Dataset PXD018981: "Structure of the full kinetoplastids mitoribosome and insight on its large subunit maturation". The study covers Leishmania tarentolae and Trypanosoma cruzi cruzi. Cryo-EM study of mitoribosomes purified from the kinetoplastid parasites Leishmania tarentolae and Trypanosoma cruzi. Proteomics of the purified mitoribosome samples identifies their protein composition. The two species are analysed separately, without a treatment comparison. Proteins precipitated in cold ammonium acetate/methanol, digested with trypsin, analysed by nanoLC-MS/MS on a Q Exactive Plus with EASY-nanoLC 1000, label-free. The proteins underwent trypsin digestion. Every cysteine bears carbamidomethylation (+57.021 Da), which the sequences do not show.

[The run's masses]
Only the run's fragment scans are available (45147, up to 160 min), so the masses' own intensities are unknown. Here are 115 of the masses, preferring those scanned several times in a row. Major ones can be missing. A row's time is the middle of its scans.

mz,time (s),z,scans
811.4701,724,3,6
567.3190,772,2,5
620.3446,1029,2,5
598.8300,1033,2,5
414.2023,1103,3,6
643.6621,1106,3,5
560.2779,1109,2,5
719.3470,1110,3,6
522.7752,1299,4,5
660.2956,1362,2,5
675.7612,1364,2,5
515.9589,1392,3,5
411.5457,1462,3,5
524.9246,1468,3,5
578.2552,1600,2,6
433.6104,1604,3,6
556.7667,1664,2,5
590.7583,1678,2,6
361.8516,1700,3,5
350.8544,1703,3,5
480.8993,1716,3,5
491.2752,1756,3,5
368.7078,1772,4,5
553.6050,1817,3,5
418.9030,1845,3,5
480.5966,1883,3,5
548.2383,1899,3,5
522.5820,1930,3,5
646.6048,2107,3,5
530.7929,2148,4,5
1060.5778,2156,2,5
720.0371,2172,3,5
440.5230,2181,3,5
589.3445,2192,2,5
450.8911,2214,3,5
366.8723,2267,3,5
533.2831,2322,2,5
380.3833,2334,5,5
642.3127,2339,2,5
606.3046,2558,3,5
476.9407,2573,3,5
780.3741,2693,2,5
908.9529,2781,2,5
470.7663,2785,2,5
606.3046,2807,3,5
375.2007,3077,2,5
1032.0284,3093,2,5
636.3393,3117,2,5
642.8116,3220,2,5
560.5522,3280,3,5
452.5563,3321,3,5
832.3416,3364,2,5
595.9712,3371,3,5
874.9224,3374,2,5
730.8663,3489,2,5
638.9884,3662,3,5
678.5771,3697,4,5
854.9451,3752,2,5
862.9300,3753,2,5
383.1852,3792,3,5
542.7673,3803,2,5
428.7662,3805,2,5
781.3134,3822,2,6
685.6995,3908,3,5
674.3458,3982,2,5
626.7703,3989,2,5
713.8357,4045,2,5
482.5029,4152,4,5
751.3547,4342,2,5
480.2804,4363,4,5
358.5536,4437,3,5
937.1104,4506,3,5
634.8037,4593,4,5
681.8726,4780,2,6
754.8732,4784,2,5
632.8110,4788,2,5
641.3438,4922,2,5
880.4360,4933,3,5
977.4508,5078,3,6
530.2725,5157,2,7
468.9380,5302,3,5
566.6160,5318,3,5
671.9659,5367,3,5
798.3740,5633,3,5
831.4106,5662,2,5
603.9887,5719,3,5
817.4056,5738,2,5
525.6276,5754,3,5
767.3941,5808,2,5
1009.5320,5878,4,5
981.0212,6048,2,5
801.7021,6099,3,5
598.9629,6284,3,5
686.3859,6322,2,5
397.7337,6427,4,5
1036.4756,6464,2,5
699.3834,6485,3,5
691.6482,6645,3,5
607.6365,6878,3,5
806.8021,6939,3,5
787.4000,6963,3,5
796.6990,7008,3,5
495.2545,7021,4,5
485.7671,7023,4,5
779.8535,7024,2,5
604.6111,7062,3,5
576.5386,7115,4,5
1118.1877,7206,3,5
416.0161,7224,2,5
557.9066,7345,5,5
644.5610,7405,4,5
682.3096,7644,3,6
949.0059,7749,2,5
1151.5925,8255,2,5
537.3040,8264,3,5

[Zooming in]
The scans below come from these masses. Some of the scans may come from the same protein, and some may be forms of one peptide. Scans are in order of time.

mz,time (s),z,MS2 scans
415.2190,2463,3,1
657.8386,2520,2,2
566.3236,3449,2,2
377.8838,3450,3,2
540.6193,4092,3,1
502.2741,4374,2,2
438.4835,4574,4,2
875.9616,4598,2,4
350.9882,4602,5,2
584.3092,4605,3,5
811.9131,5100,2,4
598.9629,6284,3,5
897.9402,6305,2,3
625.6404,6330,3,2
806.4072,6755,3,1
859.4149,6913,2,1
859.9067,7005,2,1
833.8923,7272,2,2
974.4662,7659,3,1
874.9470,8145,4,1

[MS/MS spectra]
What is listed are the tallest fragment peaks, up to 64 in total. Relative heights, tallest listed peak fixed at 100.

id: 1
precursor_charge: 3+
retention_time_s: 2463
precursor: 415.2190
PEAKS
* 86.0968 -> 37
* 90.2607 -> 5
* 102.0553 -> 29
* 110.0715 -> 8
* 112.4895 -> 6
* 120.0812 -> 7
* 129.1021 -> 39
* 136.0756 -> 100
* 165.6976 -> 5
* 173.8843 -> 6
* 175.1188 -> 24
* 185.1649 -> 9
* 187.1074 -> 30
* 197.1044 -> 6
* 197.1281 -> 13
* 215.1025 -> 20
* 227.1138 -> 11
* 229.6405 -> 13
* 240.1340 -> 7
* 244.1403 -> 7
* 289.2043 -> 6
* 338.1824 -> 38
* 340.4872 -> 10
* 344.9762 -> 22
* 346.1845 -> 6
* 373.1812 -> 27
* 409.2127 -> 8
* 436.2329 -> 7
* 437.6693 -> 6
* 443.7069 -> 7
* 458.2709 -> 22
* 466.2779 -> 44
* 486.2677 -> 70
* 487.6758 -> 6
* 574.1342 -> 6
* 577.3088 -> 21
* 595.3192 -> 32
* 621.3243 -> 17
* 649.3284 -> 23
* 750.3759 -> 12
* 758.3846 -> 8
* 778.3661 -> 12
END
Peak assignments: {"y1 +R": 175.1188, "y2 +Y": 338.1824, "y3 +K": 466.2779, "y4 +E": 595.3192, "y5 +Y": 758.3846, "y6²⁺ +L": 436.2329, "b2 +SR": 244.1403, "b3 +E": 373.1812, "b4 +L": 486.2677, "b5 +Y": 649.3284, "b6 +E": 778.3661, "y4-H2O": 577.3088, "b2-NH3": 227.1138, "a4": 458.2709, "a6": 750.3759, "p-H2O³⁺": 409.2127, "imm L/I": 86.0968, "imm E": 102.0553, "imm Y": 136.0756}
Rank 1: SRELYEKYR
Estimated confidence: 99%
Also possible: none in contention
Protein: Uncharacterized protein (Tc00.1047053511445.130, Q4DIY1, Trypanosoma cruzi)

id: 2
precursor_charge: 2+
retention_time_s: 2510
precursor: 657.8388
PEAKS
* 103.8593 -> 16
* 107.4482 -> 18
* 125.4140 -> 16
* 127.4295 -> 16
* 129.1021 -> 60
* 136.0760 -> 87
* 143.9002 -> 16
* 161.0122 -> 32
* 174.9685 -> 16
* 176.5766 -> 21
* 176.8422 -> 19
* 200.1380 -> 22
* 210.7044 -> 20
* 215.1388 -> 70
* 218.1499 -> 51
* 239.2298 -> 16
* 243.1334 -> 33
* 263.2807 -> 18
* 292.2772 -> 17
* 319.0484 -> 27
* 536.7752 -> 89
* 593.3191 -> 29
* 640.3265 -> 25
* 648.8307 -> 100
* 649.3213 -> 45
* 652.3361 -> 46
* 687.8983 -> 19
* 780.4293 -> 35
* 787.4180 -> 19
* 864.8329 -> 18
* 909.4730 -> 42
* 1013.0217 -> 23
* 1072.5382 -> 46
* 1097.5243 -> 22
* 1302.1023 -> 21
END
Peak assignments: {"y2 +AK": 218.1499, "y5 +YRD": 652.3361, "y6 +K": 780.4293, "y7 +E": 909.4730, "y8 +Y": 1072.5382, "y8²⁺": 536.7752, "y9²⁺ +L": 593.3191, "b2 +EL": 243.1334, "b8": 1097.5243, "y1-H2O": 129.1021, "y2-H2O": 200.1380, "a2": 215.1388, "p-H2O²⁺": 648.8307, "p-NH3²⁺": 649.3213, "imm Y": 136.0760}
Rank 1: ELYEKYRDAK
Estimated confidence: 99%
Also possible: none in contention
Protein: Uncharacterized protein (Tc00.1047053511445.130, Q4DIY1, Trypanosoma cruzi)

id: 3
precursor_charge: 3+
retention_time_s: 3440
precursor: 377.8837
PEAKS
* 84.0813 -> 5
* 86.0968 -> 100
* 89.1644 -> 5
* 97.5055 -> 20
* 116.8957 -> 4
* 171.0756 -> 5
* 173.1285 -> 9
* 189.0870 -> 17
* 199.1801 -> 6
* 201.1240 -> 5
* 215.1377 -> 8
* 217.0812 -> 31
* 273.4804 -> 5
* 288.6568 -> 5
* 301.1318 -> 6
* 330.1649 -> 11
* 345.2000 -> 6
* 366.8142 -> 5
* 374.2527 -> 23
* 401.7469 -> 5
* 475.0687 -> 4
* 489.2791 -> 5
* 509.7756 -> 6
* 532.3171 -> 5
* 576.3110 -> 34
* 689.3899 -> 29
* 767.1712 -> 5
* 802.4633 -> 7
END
Peak assignments: {"y3 +ARK": 374.2527, "y4 +D": 489.2791, "y5 +S": 576.3110, "y5²⁺": 288.6568, "y6 +L": 689.3899, "y6²⁺": 345.2000, "y7 +L": 802.4633, "y7²⁺": 401.7469, "y9²⁺ +SE": 509.7756, "b2 +LS": 201.1240, "b3 +E": 330.1649, "a2": 173.1285, "int. SE-CO": 189.0870, "int. SE": 217.0812, "imm K-NH3": 84.0813, "imm L/I": 86.0968}
Rank 1: LSELLSDARK
Estimated confidence: 99%
Also possible: none in contention
Protein: Uncharacterized protein (Tc00.1047053511445.130, Q4DIY1, Trypanosoma cruzi)

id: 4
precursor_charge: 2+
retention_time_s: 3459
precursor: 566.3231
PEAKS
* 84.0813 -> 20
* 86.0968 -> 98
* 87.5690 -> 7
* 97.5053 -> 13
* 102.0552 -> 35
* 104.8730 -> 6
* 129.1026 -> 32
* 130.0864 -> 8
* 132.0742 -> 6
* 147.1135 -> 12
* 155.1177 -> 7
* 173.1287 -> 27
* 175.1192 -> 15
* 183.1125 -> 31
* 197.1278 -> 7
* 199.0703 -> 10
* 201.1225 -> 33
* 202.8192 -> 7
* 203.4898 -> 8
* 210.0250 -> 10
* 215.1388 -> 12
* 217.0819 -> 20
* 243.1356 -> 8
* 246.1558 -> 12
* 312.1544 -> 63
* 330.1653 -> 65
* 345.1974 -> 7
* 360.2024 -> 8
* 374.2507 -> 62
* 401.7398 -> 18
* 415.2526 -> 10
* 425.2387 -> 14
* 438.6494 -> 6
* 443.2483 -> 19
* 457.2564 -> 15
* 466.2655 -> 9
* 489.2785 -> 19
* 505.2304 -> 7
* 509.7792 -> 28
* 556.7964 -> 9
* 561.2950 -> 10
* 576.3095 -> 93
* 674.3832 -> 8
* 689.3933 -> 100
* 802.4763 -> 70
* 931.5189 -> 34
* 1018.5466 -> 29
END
The same neutral mass as scan 3, in a different charge state and at about the same time. Recurring here: scan 3's y3, y4, y5, y6, y6²⁺, y7, y7²⁺ and y9²⁺.
Peak assignments: {"y1 +K": 147.1135, "y3 +AR": 374.2507, "y4 +D": 489.2785, "y5 +S": 576.3095, "y6 +L": 689.3933, "y6²⁺": 345.1974, "y7 +L": 802.4763, "y7²⁺": 401.7398, "y8 +E": 931.5189, "y8²⁺": 466.2655, "y9 +S": 1018.5466, "y9²⁺": 509.7792, "b2 +LS": 201.1225, "b3 +E": 330.1653, "b4 +L": 443.2483, "y1-H2O": 129.1026, "y1-NH3": 130.0864, "y8-H2O²⁺": 457.2564, "b2-H2O": 183.1125, "b3-H2O": 312.1544, "b4-H2O": 425.2387, "a2": 173.1287, "a4": 415.2526, "int. SE-H2O": 199.0703, "int. EL-CO": 215.1388, "int. SE": 217.0819, "int. EL": 243.1356, "imm K-NH3": 84.0813, "imm L/I": 86.0968, "imm E": 102.0552}
Rank 1: LSELLSDARK
Estimated confidence: 99%
Also possible: none in contention
Protein: Uncharacterized protein (Tc00.1047053511445.130, Q4DIY1, Trypanosoma cruzi)

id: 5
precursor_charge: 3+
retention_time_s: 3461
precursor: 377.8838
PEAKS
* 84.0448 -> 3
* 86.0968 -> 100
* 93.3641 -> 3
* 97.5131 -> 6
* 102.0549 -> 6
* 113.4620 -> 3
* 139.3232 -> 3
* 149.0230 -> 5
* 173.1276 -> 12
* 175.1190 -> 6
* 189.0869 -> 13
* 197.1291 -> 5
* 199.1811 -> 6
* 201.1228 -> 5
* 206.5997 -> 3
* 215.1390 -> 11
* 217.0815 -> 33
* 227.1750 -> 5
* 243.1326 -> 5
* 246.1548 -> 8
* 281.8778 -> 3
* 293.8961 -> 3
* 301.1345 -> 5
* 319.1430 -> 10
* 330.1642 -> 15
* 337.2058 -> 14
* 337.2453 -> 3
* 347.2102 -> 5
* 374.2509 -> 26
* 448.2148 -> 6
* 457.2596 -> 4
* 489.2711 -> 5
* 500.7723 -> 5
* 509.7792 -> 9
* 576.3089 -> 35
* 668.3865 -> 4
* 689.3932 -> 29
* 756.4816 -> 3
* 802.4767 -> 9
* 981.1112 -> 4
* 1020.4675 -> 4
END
The same precursor as scan 3 and at about the same time. Recurring here: that scan's b2, b3, y3, y5, y6, y7 and y9²⁺.
Peak assignments: {"y3 +ARK": 374.2509, "y5 +SD": 576.3089, "y6 +L": 689.3932, "y7 +L": 802.4767, "y9²⁺ +SE": 509.7792, "b2 +LS": 201.1228, "b3 +E": 330.1642, "y8-H2O²⁺": 457.2596, "y9-H2O²⁺": 500.7723, "a2": 173.1276, "int. SE-CO": 189.0869, "int. LL-CO": 199.1811, "int. EL-CO": 215.1390, "int. SE": 217.0815, "int. LL": 227.1750, "int. EL": 243.1326, "imm E-H2O": 84.0448, "imm L/I": 86.0968, "imm E": 102.0549}
Rank 1: LSELLSDARK
Estimated confidence: 99%
Also possible: none in contention
Protein: Uncharacterized protein (Tc00.1047053511445.130, Q4DIY1, Trypanosoma cruzi)

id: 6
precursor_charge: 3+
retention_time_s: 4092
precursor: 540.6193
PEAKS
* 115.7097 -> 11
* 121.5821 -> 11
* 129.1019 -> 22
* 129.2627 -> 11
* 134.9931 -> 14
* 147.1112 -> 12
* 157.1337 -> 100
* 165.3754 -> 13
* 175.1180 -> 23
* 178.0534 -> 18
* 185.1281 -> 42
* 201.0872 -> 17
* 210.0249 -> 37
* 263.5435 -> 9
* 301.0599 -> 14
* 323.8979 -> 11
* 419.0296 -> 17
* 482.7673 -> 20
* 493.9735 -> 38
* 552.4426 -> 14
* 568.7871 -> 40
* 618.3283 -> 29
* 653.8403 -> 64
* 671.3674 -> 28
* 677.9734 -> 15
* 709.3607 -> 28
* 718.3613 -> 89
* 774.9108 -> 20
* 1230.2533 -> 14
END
Peak assignments: {"y1 +R": 175.1180, "y5": 671.3674, "y7²⁺ +RH": 482.7673, "y9²⁺ +GN[Deamidated]": 568.7871, "y10²⁺ +V": 618.3283, "y11²⁺ +A": 653.8403, "y12²⁺ +E": 718.3613, "y13²⁺ +L": 774.9108, "b2 +AL": 185.1281, "y12-H2O²⁺": 709.3607, "a2": 157.1337, "int. EA": 201.0872}
Rank 1: ALEAVGN[Deamidated]RHPNWVR
Estimated confidence: 98%
Also possible: none in contention
Protein: Uncharacterized protein (Tc00.1047053511445.130, Q4DIY1, Trypanosoma cruzi)

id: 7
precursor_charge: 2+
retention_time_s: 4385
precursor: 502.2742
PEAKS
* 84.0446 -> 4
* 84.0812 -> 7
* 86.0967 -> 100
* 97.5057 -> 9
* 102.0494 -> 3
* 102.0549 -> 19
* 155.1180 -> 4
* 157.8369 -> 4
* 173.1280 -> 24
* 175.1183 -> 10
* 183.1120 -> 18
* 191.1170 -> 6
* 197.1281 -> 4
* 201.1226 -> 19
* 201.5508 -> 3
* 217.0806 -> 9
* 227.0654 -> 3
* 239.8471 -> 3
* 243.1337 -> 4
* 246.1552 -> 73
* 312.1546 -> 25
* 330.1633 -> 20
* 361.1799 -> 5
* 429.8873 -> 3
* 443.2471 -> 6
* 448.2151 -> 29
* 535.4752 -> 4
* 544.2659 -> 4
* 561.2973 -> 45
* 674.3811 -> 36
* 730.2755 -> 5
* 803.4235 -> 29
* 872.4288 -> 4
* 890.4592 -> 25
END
Against scan 3, this peptide measures about 128.10 Da lighter. The peaks in common include that scan's b2 and b3. Shifted by that mass: that scan's y3 to 246.1552 (y2 here), y4 to 361.1799 (y3 here), y5 to 448.2151 (y4 here), y6 to 561.2973 (y5 here), y7 to 674.3811 (y6 here).
Peak assignments: {"y1 +R": 175.1183, "y2 +A": 246.1552, "y3 +D": 361.1799, "y4 +S": 448.2151, "y5 +L": 561.2973, "y6 +L": 674.3811, "y7 +E": 803.4235, "y8 +S": 890.4592, "b2 +LS": 201.1226, "b3 +E": 330.1633, "b4 +L": 443.2471, "y5-NH3": 544.2659, "b2-H2O": 183.1120, "b3-H2O": 312.1546, "a2": 173.1280, "int. SE": 217.0806, "int. EL": 243.1337, "imm E-H2O": 84.0446, "imm L/I": 86.0967, "imm E": 102.0549}
Rank 1: LSELLSDAR
Estimated confidence: 99%
Also possible: none in contention
Protein: Uncharacterized protein (Tc00.1047053511445.130, Q4DIY1, Trypanosoma cruzi)

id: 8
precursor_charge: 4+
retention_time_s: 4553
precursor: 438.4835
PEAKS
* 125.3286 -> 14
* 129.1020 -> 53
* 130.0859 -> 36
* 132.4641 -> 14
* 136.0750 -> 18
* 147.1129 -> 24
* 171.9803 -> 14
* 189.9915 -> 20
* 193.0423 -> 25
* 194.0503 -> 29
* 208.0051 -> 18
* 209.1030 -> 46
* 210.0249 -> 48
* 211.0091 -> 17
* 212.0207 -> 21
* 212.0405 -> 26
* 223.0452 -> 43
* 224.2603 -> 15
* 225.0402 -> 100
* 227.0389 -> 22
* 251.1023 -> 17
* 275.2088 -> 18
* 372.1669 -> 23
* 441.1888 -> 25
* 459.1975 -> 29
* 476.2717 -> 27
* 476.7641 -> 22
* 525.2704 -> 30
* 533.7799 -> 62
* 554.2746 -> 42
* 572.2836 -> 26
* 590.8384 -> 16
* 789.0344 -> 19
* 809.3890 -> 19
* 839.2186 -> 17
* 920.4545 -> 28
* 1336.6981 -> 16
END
Peak assignments: {"y1 +K": 147.1129, "y2 +K": 275.2088, "y7²⁺": 476.2717, "y8²⁺ +D": 533.7799, "b2 +AH": 209.1030, "b3 +Y": 372.1669, "b4 +S": 459.1975, "b5 +L": 572.2836, "y1-H2O": 129.1020, "y1-NH3": 130.0859, "y8-NH3²⁺": 525.2704, "b4-H2O": 441.1888, "b5-H2O": 554.2746, "imm Y": 136.0750}
Rank 1: AHYSLIDYDRIEKK
Estimated confidence: 99%
Also possible: none in contention
Protein: Uncharacterized protein (Tc00.1047053511445.130, Q4DIY1, Trypanosoma cruzi)

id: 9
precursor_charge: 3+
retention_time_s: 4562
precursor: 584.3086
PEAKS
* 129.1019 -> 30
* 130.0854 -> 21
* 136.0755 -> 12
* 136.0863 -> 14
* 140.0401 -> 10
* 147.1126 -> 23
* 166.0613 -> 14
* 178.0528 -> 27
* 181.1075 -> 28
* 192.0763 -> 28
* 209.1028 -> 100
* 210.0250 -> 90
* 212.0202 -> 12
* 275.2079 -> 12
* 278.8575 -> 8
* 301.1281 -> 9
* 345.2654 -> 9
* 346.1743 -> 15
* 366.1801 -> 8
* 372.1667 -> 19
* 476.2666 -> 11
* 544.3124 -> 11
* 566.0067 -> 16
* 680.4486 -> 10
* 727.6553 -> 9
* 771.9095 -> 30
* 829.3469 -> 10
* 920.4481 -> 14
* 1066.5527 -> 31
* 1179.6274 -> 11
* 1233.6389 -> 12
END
The same neutral mass as scan 8, in a different charge state and at about the same time. Recurring here: that scan's b2, b3, y1, y2 and y7²⁺.
Peak assignments: {"y1 +K": 147.1126, "y2 +K": 275.2079, "y7²⁺": 476.2666, "y8 +D": 1066.5527, "y9 +I": 1179.6274, "y12²⁺ +YSL": 771.9095, "b2 +AH": 209.1028, "b3 +Y": 372.1667, "y1-H2O": 129.1019, "y1-NH3": 130.0854, "a2": 181.1075, "int. HY": 301.1281, "imm Y": 136.0755}
Rank 1: AHYSLIDYDRIEKK
Estimated confidence: 99%
Also possible: none in contention
Protein: Uncharacterized protein (Tc00.1047053511445.130, Q4DIY1, Trypanosoma cruzi)

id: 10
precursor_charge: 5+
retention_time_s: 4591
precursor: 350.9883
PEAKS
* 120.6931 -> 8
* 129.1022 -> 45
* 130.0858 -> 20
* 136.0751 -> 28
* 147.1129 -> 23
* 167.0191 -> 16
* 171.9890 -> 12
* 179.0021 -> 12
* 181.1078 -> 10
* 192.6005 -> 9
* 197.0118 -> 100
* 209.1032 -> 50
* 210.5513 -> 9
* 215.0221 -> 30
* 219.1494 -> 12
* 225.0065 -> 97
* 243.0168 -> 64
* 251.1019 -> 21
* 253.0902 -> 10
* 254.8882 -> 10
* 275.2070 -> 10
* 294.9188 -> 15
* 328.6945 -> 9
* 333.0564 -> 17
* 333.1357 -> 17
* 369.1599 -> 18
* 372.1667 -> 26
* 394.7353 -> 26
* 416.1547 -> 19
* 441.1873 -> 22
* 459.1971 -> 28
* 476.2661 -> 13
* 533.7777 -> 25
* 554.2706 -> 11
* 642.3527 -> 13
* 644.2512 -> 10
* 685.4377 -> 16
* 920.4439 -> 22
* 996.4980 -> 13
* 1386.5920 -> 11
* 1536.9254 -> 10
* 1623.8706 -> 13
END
Same neutral mass as scan 8, at another charge. Shared peaks include scan 8's b2, b3, b4, y1, y2, y7²⁺ and y8²⁺.
Peak assignments: {"y1 +K": 147.1129, "y2 +K": 275.2070, "y6²⁺": 394.7353, "y7²⁺ +Y": 476.2661, "y8²⁺ +D": 533.7777, "b2 +AH": 209.1032, "b3 +Y": 372.1667, "b4 +S": 459.1971, "y1-H2O": 129.1022, "y1-NH3": 130.0858, "b4-H2O": 441.1873, "b5-H2O": 554.2706, "a2": 181.1078, "imm Y": 136.0751}
Rank 1: AHYSLIDYDRIEKK
Estimated confidence: 99%
Also possible: none in contention
Protein: Uncharacterized protein (Tc00.1047053511445.130, Q4DIY1, Trypanosoma cruzi)

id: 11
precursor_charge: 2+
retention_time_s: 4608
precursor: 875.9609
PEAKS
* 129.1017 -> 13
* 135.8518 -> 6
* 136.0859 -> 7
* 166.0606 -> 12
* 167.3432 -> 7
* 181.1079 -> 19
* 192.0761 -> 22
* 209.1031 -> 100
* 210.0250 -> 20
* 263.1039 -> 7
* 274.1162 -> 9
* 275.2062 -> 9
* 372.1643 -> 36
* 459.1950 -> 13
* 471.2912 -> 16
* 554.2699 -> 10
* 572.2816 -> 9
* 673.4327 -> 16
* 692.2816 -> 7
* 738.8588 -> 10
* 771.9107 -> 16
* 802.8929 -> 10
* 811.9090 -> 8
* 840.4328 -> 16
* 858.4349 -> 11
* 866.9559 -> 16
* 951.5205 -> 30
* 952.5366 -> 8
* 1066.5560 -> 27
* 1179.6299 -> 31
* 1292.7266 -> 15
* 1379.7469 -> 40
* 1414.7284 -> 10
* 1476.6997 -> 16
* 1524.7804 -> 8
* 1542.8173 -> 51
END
Same neutral mass as scan 10, in a different charge state and at about the same time. Recurring here: that scan's b2, b3, b4 and y2.
Peak assignments: {"y2 +KK": 275.2062, "y5 +RIE": 673.4327, "y7 +YD": 951.5205, "y8 +D": 1066.5560, "y9 +I": 1179.6299, "y10 +L": 1292.7266, "y11 +S": 1379.7469, "y12 +Y": 1542.8173, "y12²⁺": 771.9107, "y13²⁺ +H": 840.4328, "b2 +AH": 209.1031, "b3 +Y": 372.1643, "b4 +S": 459.1950, "b5 +L": 572.2816, "b12": 1476.6997, "b12²⁺": 738.8588, "b13²⁺ +K": 802.8929, "y1-H2O": 129.1017, "y12-H2O": 1524.7804, "b5-H2O": 554.2699, "a2": 181.1079, "p-H2O²⁺": 866.9559}
Rank 1: AHYSLIDYDRIEKK
Estimated confidence: 99%
Also possible: none in contention
Protein: Uncharacterized protein (Tc00.1047053511445.130, Q4DIY1, Trypanosoma cruzi)

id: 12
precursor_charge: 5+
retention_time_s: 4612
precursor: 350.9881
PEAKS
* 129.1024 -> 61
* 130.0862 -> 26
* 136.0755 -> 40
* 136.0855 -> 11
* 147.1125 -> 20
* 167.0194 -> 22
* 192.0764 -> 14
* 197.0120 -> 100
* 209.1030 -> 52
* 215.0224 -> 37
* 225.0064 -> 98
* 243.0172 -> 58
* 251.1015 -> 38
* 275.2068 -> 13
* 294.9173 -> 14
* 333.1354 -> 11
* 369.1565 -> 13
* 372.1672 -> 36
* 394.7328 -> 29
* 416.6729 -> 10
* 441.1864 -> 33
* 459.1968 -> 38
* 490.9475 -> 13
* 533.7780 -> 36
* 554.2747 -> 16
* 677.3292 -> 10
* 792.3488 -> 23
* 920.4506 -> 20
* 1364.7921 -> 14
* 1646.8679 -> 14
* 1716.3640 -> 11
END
Same neutral mass as scan 9, in a different charge state. The peaks in common include scan 9's b2, b3, y1 and y2.
Peak assignments: {"y1 +K": 147.1125, "y2 +K": 275.2068, "y6²⁺": 394.7328, "y8²⁺ +DY": 533.7780, "b2 +AH": 209.1030, "b3 +Y": 372.1672, "b4 +S": 459.1968, "y1-H2O": 129.1024, "y1-NH3": 130.0862, "b4-H2O": 441.1864, "b5-H2O": 554.2747, "imm Y": 136.0755}
Rank 1: AHYSLIDYDRIEKK
Estimated confidence: 99%
Also possible: none in contention
Protein: Uncharacterized protein (Tc00.1047053511445.130, Q4DIY1, Trypanosoma cruzi)

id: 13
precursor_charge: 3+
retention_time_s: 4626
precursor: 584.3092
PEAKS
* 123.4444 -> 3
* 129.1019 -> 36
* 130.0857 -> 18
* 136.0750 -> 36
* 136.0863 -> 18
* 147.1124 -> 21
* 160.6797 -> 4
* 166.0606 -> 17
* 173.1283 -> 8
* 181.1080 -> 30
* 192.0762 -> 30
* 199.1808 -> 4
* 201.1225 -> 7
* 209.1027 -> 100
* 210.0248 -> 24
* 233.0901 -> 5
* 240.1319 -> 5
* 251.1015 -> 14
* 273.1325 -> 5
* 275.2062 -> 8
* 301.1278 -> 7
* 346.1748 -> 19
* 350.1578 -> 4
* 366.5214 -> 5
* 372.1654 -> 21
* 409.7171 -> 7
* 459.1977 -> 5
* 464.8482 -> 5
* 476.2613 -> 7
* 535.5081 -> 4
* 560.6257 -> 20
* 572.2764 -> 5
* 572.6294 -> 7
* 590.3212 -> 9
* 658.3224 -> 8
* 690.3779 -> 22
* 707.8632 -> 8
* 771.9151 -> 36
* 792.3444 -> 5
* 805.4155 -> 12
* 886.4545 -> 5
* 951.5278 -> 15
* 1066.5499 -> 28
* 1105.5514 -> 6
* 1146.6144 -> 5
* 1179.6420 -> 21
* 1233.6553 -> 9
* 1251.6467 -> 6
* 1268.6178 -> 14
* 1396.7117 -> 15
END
The same neutral mass as scan 10, in a different charge state. The peaks in common include that scan's b2, b3, b4, y1, y2 and y7²⁺.
Peak assignments: {"y1 +K": 147.1124, "y2 +K": 275.2062, "y7": 951.5278, "y7²⁺": 476.2613, "y8 +D": 1066.5499, "y9 +I": 1179.6420, "y9²⁺": 590.3212, "y11²⁺ +SL": 690.3779, "y12²⁺ +Y": 771.9151, "y13³⁺ +H": 560.6257, "b2 +AH": 209.1027, "b3 +Y": 372.1654, "b4 +S": 459.1977, "b5 +L": 572.2764, "y1-H2O": 129.1019, "y1-NH3": 130.0857, "a2": 181.1080, "int. SL-CO": 173.1283, "int. SL": 201.1225, "int. YS-H2O": 233.0901, "int. YS": 251.1015, "int. HY-CO": 273.1325, "int. HY": 301.1278, "imm Y": 136.0750}
Rank 1: AHYSLIDYDRIEKK
Estimated confidence: 99%
Also possible: none in contention
Protein: Uncharacterized protein (Tc00.1047053511445.130, Q4DIY1, Trypanosoma cruzi)

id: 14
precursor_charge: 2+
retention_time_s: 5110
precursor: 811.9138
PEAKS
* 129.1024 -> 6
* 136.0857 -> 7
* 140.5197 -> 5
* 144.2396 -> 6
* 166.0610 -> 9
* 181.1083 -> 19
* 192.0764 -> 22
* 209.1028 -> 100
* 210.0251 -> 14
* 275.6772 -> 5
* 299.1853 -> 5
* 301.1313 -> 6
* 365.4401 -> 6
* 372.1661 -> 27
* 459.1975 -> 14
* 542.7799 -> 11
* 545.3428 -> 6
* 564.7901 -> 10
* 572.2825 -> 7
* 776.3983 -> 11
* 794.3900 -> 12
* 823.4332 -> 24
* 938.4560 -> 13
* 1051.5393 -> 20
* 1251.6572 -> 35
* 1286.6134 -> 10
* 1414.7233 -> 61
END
Compared with scan 9, this peptide measures about 128.09 Da lighter. Shared peaks include scan 9's b2 and b3. Moved by the same mass: that scan's y8 to 938.4560 (y7 here), y9 to 1051.5393 (y8 here).
Peak assignments: {"y4": 545.3428, "y6 +YD": 823.4332, "y7 +D": 938.4560, "y8 +I": 1051.5393, "y10 +SL": 1251.6572, "y11 +Y": 1414.7233, "y12²⁺ +H": 776.3983, "b2 +AH": 209.1028, "b3 +Y": 372.1661, "b4 +S": 459.1975, "b5 +L": 572.2825, "y1-H2O": 129.1024, "a2": 181.1083, "int. HY": 301.1313}
Rank 1: AHYSLIDYDRIEK
Estimated confidence: 99%
Also possible: none in contention
Protein: Uncharacterized protein (Tc00.1047053511445.130, Q4DIY1, Trypanosoma cruzi)

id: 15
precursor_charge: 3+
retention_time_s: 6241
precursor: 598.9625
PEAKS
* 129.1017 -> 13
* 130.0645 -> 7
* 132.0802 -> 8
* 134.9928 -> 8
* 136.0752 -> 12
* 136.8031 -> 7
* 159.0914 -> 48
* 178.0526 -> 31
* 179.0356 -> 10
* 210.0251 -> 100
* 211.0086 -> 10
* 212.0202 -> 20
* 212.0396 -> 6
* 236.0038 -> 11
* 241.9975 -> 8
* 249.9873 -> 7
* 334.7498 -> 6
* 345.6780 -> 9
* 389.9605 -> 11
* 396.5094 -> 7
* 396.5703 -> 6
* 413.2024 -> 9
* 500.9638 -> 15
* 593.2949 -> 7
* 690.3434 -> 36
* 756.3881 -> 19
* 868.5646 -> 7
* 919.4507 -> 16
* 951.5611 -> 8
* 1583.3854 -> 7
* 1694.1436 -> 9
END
Peak assignments: {"y5": 593.2949, "y6 +P": 690.3434, "y6²⁺": 345.6780, "b7": 756.3881, "b8 +Y": 919.4507, "y1-H2O": 129.1017, "int. PSVE": 413.2024, "imm Y": 136.0752, "imm W": 159.0914}
Rank 1: KAQLGEEYWPSVEMK
Estimated confidence: 90%
Also possible: none in contention
Protein: Uncharacterized protein (Tc00.1047053511445.130, Q4DIY1, Trypanosoma cruzi)

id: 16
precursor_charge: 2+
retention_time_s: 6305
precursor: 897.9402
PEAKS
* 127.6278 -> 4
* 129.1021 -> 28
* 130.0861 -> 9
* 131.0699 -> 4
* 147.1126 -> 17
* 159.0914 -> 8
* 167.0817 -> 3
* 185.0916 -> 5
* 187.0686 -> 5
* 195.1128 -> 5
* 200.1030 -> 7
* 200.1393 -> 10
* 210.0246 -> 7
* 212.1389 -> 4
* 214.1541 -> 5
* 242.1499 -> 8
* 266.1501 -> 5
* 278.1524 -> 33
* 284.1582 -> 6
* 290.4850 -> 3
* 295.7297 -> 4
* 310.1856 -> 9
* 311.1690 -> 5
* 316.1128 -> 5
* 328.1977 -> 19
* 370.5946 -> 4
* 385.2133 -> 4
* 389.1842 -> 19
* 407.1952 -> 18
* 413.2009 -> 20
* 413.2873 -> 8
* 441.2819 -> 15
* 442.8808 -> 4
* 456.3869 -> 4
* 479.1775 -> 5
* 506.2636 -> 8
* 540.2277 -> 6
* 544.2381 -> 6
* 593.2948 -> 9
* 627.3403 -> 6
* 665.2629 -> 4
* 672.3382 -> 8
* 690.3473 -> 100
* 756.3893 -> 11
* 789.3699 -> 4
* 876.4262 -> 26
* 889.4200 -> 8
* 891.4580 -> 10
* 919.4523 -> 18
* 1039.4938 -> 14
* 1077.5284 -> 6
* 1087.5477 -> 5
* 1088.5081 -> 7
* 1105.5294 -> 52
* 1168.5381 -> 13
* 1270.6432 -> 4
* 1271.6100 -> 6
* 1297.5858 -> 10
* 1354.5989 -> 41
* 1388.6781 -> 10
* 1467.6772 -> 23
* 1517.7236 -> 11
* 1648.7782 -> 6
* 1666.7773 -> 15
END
Same neutral mass as scan 15, at another charge. Recurring here: that scan's b7, b8, y5 and y6.
Peak assignments: {"y1 +K": 147.1126, "y2 +M": 278.1524, "y3 +E": 407.1952, "y4 +V": 506.2636, "y5 +S": 593.2948, "y6 +P": 690.3473, "y7 +W": 876.4262, "y8 +Y": 1039.4938, "y9 +E": 1168.5381, "y10 +E": 1297.5858, "y11 +G": 1354.5989, "y12 +L": 1467.6772, "y14 +AQ": 1666.7773, "b2 +KA": 200.1393, "b3 +Q": 328.1977, "b4 +L": 441.2819, "b6 +GE": 627.3403, "b7 +E": 756.3893, "b8 +Y": 919.4523, "b9 +W": 1105.5294, "b12 +PSV": 1388.6781, "b13 +E": 1517.7236, "b14 +M": 1648.7782, "y1-H2O": 129.1021, "y1-NH3": 130.0861, "y3-H2O": 389.1842, "y6-H2O": 672.3382, "y13-H2O²⁺": 789.3699, "b3-H2O": 310.1856, "b3-NH3": 311.1690, "b9-NH3": 1088.5081, "b11-H2O": 1271.6100, "a4": 413.2873, "a8": 891.4580, "a9": 1077.5284, "p-NH3²⁺": 889.4200, "int. PS-H2O": 167.0817, "int. PS": 185.0916, "int. AQ": 200.1030, "int. QL-CO": 214.1541, "int. QL": 242.1499, "int. PSV-H2O": 266.1501, "int. PSV": 284.1582, "int. GEE": 316.1128, "int. PSVE": 413.2009, "int. GEEY": 479.1775, "imm W": 159.0914}
Rank 1: KAQLGEEYWPSVEMK
Estimated confidence: 99%
Also possible: none in contention
Protein: Uncharacterized protein (Tc00.1047053511445.130, Q4DIY1, Trypanosoma cruzi)

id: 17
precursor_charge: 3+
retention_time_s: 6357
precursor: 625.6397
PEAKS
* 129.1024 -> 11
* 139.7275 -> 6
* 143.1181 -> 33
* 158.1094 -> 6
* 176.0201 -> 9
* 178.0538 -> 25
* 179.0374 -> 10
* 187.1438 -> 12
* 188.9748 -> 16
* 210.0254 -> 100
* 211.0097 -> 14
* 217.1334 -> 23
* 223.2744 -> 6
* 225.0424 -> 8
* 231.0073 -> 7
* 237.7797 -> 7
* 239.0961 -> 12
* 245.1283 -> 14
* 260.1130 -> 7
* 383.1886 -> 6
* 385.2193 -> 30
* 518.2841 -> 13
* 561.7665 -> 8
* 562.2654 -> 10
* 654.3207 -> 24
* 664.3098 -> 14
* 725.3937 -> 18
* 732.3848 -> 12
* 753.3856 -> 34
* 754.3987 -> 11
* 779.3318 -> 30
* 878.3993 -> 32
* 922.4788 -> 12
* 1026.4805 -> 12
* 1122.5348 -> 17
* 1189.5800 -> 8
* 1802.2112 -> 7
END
Peak assignments: {"y5": 664.3098, "y6 +D": 779.3318, "y7 +V": 878.3993, "y9 +PF": 1122.5348, "y9²⁺": 561.7665, "b3 +RLD": 385.2193, "b6 +PN[Deamidated]G": 654.3207, "b7 +V": 753.3856, "a7": 725.3937, "y9²⁺+i": 562.2654}
Rank 1: RLDPN[Deamidated]GVPFVDMQTER
Estimated confidence: 85%
Also possible: something unlisted (prob. 15%)
Protein: Uncharacterized protein (Tc00.1047053511445.130, Q4DIY1, Trypanosoma cruzi)

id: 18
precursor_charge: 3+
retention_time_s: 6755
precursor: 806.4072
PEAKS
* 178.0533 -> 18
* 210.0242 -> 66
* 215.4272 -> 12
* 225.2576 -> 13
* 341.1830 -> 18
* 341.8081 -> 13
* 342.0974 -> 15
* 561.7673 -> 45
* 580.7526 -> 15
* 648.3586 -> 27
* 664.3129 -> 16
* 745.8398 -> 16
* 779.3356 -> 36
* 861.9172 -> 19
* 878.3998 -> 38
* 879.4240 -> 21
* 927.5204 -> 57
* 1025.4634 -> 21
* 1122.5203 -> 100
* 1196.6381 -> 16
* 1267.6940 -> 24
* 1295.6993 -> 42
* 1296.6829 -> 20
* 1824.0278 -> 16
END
Against scan 17, this peptide measures about 542.30 Da heavier. Shared peaks include scan 17's y5, y6, y7, y9 and y9²⁺. Shifted by that mass: scan 17's b3 to 927.5204 (b8 here), b6 to 1196.6381 (b11 here), b7 to 1295.6993 (b12 here).
Peak assignments: {"y5": 664.3129, "y6 +D": 779.3356, "y7 +V": 878.3998, "y8 +F": 1025.4634, "y9 +P": 1122.5203, "y9²⁺": 561.7673, "y13²⁺": 745.8398, "b8": 927.5204, "b11 +PN[Deamidated]G": 1196.6381, "b12 +V": 1295.6993, "b12²⁺": 648.3586, "a12": 1267.6940}
Rank 1: VSDLKRLDPN[Deamidated]GVPFVDMQTER
Estimated confidence: 85%
Also possible: something unlisted (prob. 15%)
Protein: Uncharacterized protein (Tc00.1047053511445.130, Q4DIY1, Trypanosoma cruzi)

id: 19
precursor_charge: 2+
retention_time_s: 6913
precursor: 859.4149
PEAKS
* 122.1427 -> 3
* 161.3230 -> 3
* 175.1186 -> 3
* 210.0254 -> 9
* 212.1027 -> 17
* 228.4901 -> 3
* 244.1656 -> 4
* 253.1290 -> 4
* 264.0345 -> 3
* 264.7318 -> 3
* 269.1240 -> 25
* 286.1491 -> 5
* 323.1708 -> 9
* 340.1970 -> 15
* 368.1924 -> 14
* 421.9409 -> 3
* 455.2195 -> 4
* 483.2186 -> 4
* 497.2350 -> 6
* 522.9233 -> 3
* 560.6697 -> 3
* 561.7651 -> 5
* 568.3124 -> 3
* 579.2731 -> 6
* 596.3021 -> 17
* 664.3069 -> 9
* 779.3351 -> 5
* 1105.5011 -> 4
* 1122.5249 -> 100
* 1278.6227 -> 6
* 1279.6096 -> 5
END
Compared with scan 17, this peptide measures about 157.08 Da lighter. Shared peaks include scan 17's y5, y6, y9 and y9²⁺. Moved by the same mass: that scan's b6 to 497.2350 (b5 here), b7 to 596.3021 (b6 here).
Peak assignments: {"y1 +R": 175.1186, "y5": 664.3069, "y6 +D": 779.3351, "y9 +PFV": 1122.5249, "y9²⁺": 561.7651, "y11 +GV": 1278.6227, "b5": 497.2350, "b6 +V": 596.3021, "y2-H2O": 286.1491, "y9-NH3": 1105.5011, "b6-NH3": 579.2731, "a6": 568.3124, "int. PN": 212.1027, "int. PNG": 269.1240, "int. PNGV": 368.1924}
Rank 1: LDPNGVPFVDMQTER
Estimated confidence: 90%
Also possible: none in contention
Protein: Uncharacterized protein (Tc00.1047053511445.130, Q4DIY1, Trypanosoma cruzi)

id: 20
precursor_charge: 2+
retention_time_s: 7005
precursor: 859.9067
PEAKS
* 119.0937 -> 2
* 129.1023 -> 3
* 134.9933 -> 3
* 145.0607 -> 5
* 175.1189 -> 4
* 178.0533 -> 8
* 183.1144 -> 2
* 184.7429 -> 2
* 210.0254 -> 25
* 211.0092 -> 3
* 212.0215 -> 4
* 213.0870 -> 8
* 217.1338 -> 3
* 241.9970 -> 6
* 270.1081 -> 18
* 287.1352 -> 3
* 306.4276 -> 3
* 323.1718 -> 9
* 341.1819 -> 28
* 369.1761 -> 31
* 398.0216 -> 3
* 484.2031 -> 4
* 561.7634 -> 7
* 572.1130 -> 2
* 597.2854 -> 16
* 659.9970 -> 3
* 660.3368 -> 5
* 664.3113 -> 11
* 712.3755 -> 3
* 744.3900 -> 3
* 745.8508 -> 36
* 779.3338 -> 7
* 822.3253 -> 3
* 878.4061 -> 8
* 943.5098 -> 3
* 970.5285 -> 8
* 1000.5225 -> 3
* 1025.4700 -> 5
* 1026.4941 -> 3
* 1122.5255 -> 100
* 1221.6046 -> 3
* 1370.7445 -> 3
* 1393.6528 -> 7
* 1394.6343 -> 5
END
Compared with scan 19, the neutral mass is about 0.98 Da heavier. The peaks in common include that scan's y1, y5, y6, y9 and y9²⁺. Moved by the same mass: that scan's b6 to 597.2854.
Peak assignments: {"y1 +R": 175.1189, "y5": 664.3113, "y6 +D": 779.3338, "y7 +V": 878.4061, "y8 +F": 1025.4700, "y9 +P": 1122.5255, "y9²⁺": 561.7634, "y10 +V": 1221.6046, "y12 +N[Deamidated]G": 1393.6528, "y13²⁺ +P": 745.8508, "b6": 597.2854, "y2-NH3": 287.1352, "int. DP": 213.0870, "int. PN[Deamidated]G": 270.1081, "int. PN[Deamidated]GV": 369.1761}
Rank 1: LDPN[Deamidated]GVPFVDMQTER
Estimated confidence: 98%
Also possible: none in contention
Protein: Uncharacterized protein (Tc00.1047053511445.130, Q4DIY1, Trypanosoma cruzi)

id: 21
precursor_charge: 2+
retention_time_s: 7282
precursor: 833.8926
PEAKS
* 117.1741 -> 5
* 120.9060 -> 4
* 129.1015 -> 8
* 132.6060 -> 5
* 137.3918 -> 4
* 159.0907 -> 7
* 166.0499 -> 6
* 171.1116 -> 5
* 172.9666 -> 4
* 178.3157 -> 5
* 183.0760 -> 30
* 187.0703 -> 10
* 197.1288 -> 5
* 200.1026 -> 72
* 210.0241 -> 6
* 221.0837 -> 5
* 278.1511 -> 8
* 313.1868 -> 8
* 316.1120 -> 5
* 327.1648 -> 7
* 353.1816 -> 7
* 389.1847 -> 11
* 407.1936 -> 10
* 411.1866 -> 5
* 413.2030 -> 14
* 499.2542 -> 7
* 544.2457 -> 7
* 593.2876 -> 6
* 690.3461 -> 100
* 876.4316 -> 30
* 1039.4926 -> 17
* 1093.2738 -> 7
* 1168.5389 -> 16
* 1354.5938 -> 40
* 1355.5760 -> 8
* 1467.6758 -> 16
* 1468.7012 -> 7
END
Relative to scan 16, the neutral mass is about 128.10 Da lighter. Recurring here: scan 16's y3, y5, y6, y7, y8, y9, y11 and y12. Moved by the same mass: that scan's b3 to 200.1026 (b2 here), b4 to 313.1868 (b3 here), b6 to 499.2542 (b5 here).
Peak assignments: {"y2 +MK": 278.1511, "y3 +E": 407.1936, "y5 +SV": 593.2876, "y6 +P": 690.3461, "y7 +W": 876.4316, "y8 +Y": 1039.4926, "y9 +E": 1168.5389, "y11 +GE": 1354.5938, "y12 +L": 1467.6758, "b2 +AQ": 200.1026, "b3 +L": 313.1868, "b5 +GE": 499.2542, "y1-H2O": 129.1015, "y3-H2O": 389.1847, "b2-NH3": 183.0760, "b4-NH3": 353.1816, "int. LG": 171.1116, "int. GE": 187.0703, "int. GEE": 316.1120, "int. PSVE": 413.2030, "int. PSVEM": 544.2457, "imm W": 159.0907}
Rank 1: AQLGEEYWPSVEMK
Estimated confidence: 99%
Also possible: none in contention
Protein: Uncharacterized protein (Tc00.1047053511445.130, Q4DIY1, Trypanosoma cruzi)

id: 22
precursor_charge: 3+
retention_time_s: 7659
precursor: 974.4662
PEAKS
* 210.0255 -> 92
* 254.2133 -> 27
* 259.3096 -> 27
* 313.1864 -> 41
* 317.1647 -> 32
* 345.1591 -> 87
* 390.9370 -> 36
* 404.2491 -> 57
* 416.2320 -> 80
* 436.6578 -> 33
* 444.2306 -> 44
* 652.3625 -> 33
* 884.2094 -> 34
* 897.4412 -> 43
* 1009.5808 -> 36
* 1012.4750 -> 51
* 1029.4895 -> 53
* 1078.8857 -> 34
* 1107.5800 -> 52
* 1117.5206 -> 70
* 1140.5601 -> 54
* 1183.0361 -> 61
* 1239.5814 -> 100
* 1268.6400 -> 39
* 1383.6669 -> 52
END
Peak assignments: {"y4": 404.2491, "y6 +TF": 652.3625, "y8 +NM": 897.4412, "y9 +D": 1012.4750, "y10 +K": 1140.5601, "y11 +Q": 1268.6400, "y12 +D": 1383.6669, "y19²⁺": 1117.5206, "y20²⁺ +M": 1183.0361, "y21²⁺ +L": 1239.5814, "b4": 345.1591, "b5 +V": 444.2306, "a4": 317.1647, "a5": 416.2320}
Rank 1: VGMGVLMLDSDKYEDQKDNMTFGSIK
Estimated confidence: 90%
Also possible: none in contention
Protein: Uncharacterized protein (Tc00.1047053511445.130, Q4DIY1, Trypanosoma cruzi)

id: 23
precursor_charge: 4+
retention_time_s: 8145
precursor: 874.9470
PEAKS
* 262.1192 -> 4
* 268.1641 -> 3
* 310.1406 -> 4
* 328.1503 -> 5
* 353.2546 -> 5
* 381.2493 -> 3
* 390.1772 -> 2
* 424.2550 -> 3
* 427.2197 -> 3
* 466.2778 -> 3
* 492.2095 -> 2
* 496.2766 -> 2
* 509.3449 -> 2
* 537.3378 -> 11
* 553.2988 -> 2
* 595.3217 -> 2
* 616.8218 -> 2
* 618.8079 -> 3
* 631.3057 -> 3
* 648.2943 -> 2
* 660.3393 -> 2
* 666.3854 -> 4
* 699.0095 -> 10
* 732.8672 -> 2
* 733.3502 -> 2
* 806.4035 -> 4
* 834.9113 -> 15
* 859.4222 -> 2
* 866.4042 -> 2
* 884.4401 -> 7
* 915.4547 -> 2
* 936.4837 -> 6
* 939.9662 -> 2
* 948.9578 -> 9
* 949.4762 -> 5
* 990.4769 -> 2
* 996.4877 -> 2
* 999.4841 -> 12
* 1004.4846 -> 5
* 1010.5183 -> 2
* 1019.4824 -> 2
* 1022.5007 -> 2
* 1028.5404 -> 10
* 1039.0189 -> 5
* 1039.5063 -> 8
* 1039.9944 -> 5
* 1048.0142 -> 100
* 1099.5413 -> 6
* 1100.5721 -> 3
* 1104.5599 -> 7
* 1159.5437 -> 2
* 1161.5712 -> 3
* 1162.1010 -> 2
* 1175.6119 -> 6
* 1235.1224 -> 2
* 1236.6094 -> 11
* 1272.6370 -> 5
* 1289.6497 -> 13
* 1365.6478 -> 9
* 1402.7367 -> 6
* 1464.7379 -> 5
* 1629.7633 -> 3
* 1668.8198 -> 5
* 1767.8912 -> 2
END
Peak assignments: {"y3 +YKR": 466.2778, "y4 +E": 595.3217, "y7 +NNL": 936.4837, "y8 +Y": 1099.5413, "y9 +H": 1236.6094, "y9²⁺": 618.8079, "y10 +E": 1365.6478, "y11 +V": 1464.7379, "y11²⁺": 732.8672, "y12²⁺ +F": 806.4035, "y13 +G": 1668.8198, "y13²⁺": 834.9113, "y14 +V": 1767.8912, "y14²⁺": 884.4401, "y15²⁺ +E": 948.9578, "y16²⁺ +T": 999.4841, "y17²⁺ +P": 1048.0142, "y17³⁺": 699.0095, "y18²⁺ +I": 1104.5599, "y19²⁺ +N": 1161.5712, "y20²⁺ +F": 1235.1224, "y22³⁺ +FQ": 915.4547, "y26³⁺": 1039.5063, "b3 +IGP": 268.1641, "b4 +I": 381.2493, "b6 +GV": 537.3378, "b7 +E": 666.3854, "b10 +SFQ": 1028.5404, "b11 +F": 1175.6119, "b12 +N": 1289.6497, "b13 +I": 1402.7367, "y15-H2O²⁺": 939.9662, "y16-H2O²⁺": 990.4769, "y17-H2O²⁺": 1039.0189, "b10-H2O": 1010.5183, "b12-NH3": 1272.6370, "a4": 353.2546, "a6": 509.3449, "int. FN": 262.1192, "int. PTE-H2O": 310.1406, "int. PTE": 328.1503, "int. QFN": 390.1772, "int. PTEV": 427.2197, "int. ESFQ": 492.2095, "int. PIGVE": 496.2766, "int. PTEVGF": 631.3057}
Rank 1: IGPIGVESFQFNIPTEVGFVEHYNNLEYKR
Estimated confidence: 99%
Also possible: none in contention
Protein: Uncharacterized protein (Tc00.1047053511445.130, Q4DIY1, Trypanosoma cruzi)

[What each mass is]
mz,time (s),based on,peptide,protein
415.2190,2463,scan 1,SRELYEKYR,Uncharacterized protein (Q4DIY1)
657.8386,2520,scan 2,ELYEKYRDAK,Uncharacterized protein (Q4DIY1)
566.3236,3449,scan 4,LSELLSDARK,Uncharacterized protein (Q4DIY1)
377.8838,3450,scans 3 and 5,LSELLSDARK,Uncharacterized protein (Q4DIY1)
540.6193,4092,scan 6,ALEAVGN[Deamidated]RHPNWVR,Uncharacterized protein (Q4DIY1)
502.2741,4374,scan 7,LSELLSDAR,Uncharacterized protein (Q4DIY1)
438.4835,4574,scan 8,AHYSLIDYDRIEKK,Uncharacterized protein (Q4DIY1)
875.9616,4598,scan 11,AHYSLIDYDRIEKK,Uncharacterized protein (Q4DIY1)
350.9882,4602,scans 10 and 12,AHYSLIDYDRIEKK,Uncharacterized protein (Q4DIY1)
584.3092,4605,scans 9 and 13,AHYSLIDYDRIEKK,Uncharacterized protein (Q4DIY1)
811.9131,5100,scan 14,AHYSLIDYDRIEK,Uncharacterized protein (Q4DIY1)
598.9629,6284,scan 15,KAQLGEEYWPSVEMK,Uncharacterized protein (Q4DIY1)
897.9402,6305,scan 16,KAQLGEEYWPSVEMK,Uncharacterized protein (Q4DIY1)
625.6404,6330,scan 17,RLDPN[Deamidated]GVPFVDMQTER,Uncharacterized protein (Q4DIY1)
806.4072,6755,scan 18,VSDLKRLDPN[Deamidated]GVPFVDMQTER,Uncharacterized protein (Q4DIY1)
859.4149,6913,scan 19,LDPNGVPFVDMQTER,Uncharacterized protein (Q4DIY1)
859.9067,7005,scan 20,LDPN[Deamidated]GVPFVDMQTER,Uncharacterized protein (Q4DIY1)
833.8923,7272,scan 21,AQLGEEYWPSVEMK,Uncharacterized protein (Q4DIY1)
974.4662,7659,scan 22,VGMGVLMLDSDKYEDQKDNMTFGSIK,Uncharacterized protein (Q4DIY1)
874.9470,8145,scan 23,IGPIGVESFQFNIPTEVGFVEHYNNLEYKR,Uncharacterized protein (Q4DIY1)

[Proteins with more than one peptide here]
- Scans 1, 2, 3, 4, 5, 6, 7, 8, 9, 10, 11, 12, 13, 14, 15, 16, 17, 18, 19, 20, 21, 22 and 23: 14 peptides of Uncharacterized protein (Tc00.1047053511445.130, Q4DIY1, Trypanosoma cruzi). These scans cover residues 600-613, 658-687, 711-731, 741-790 and 800-825 of its 874 residues.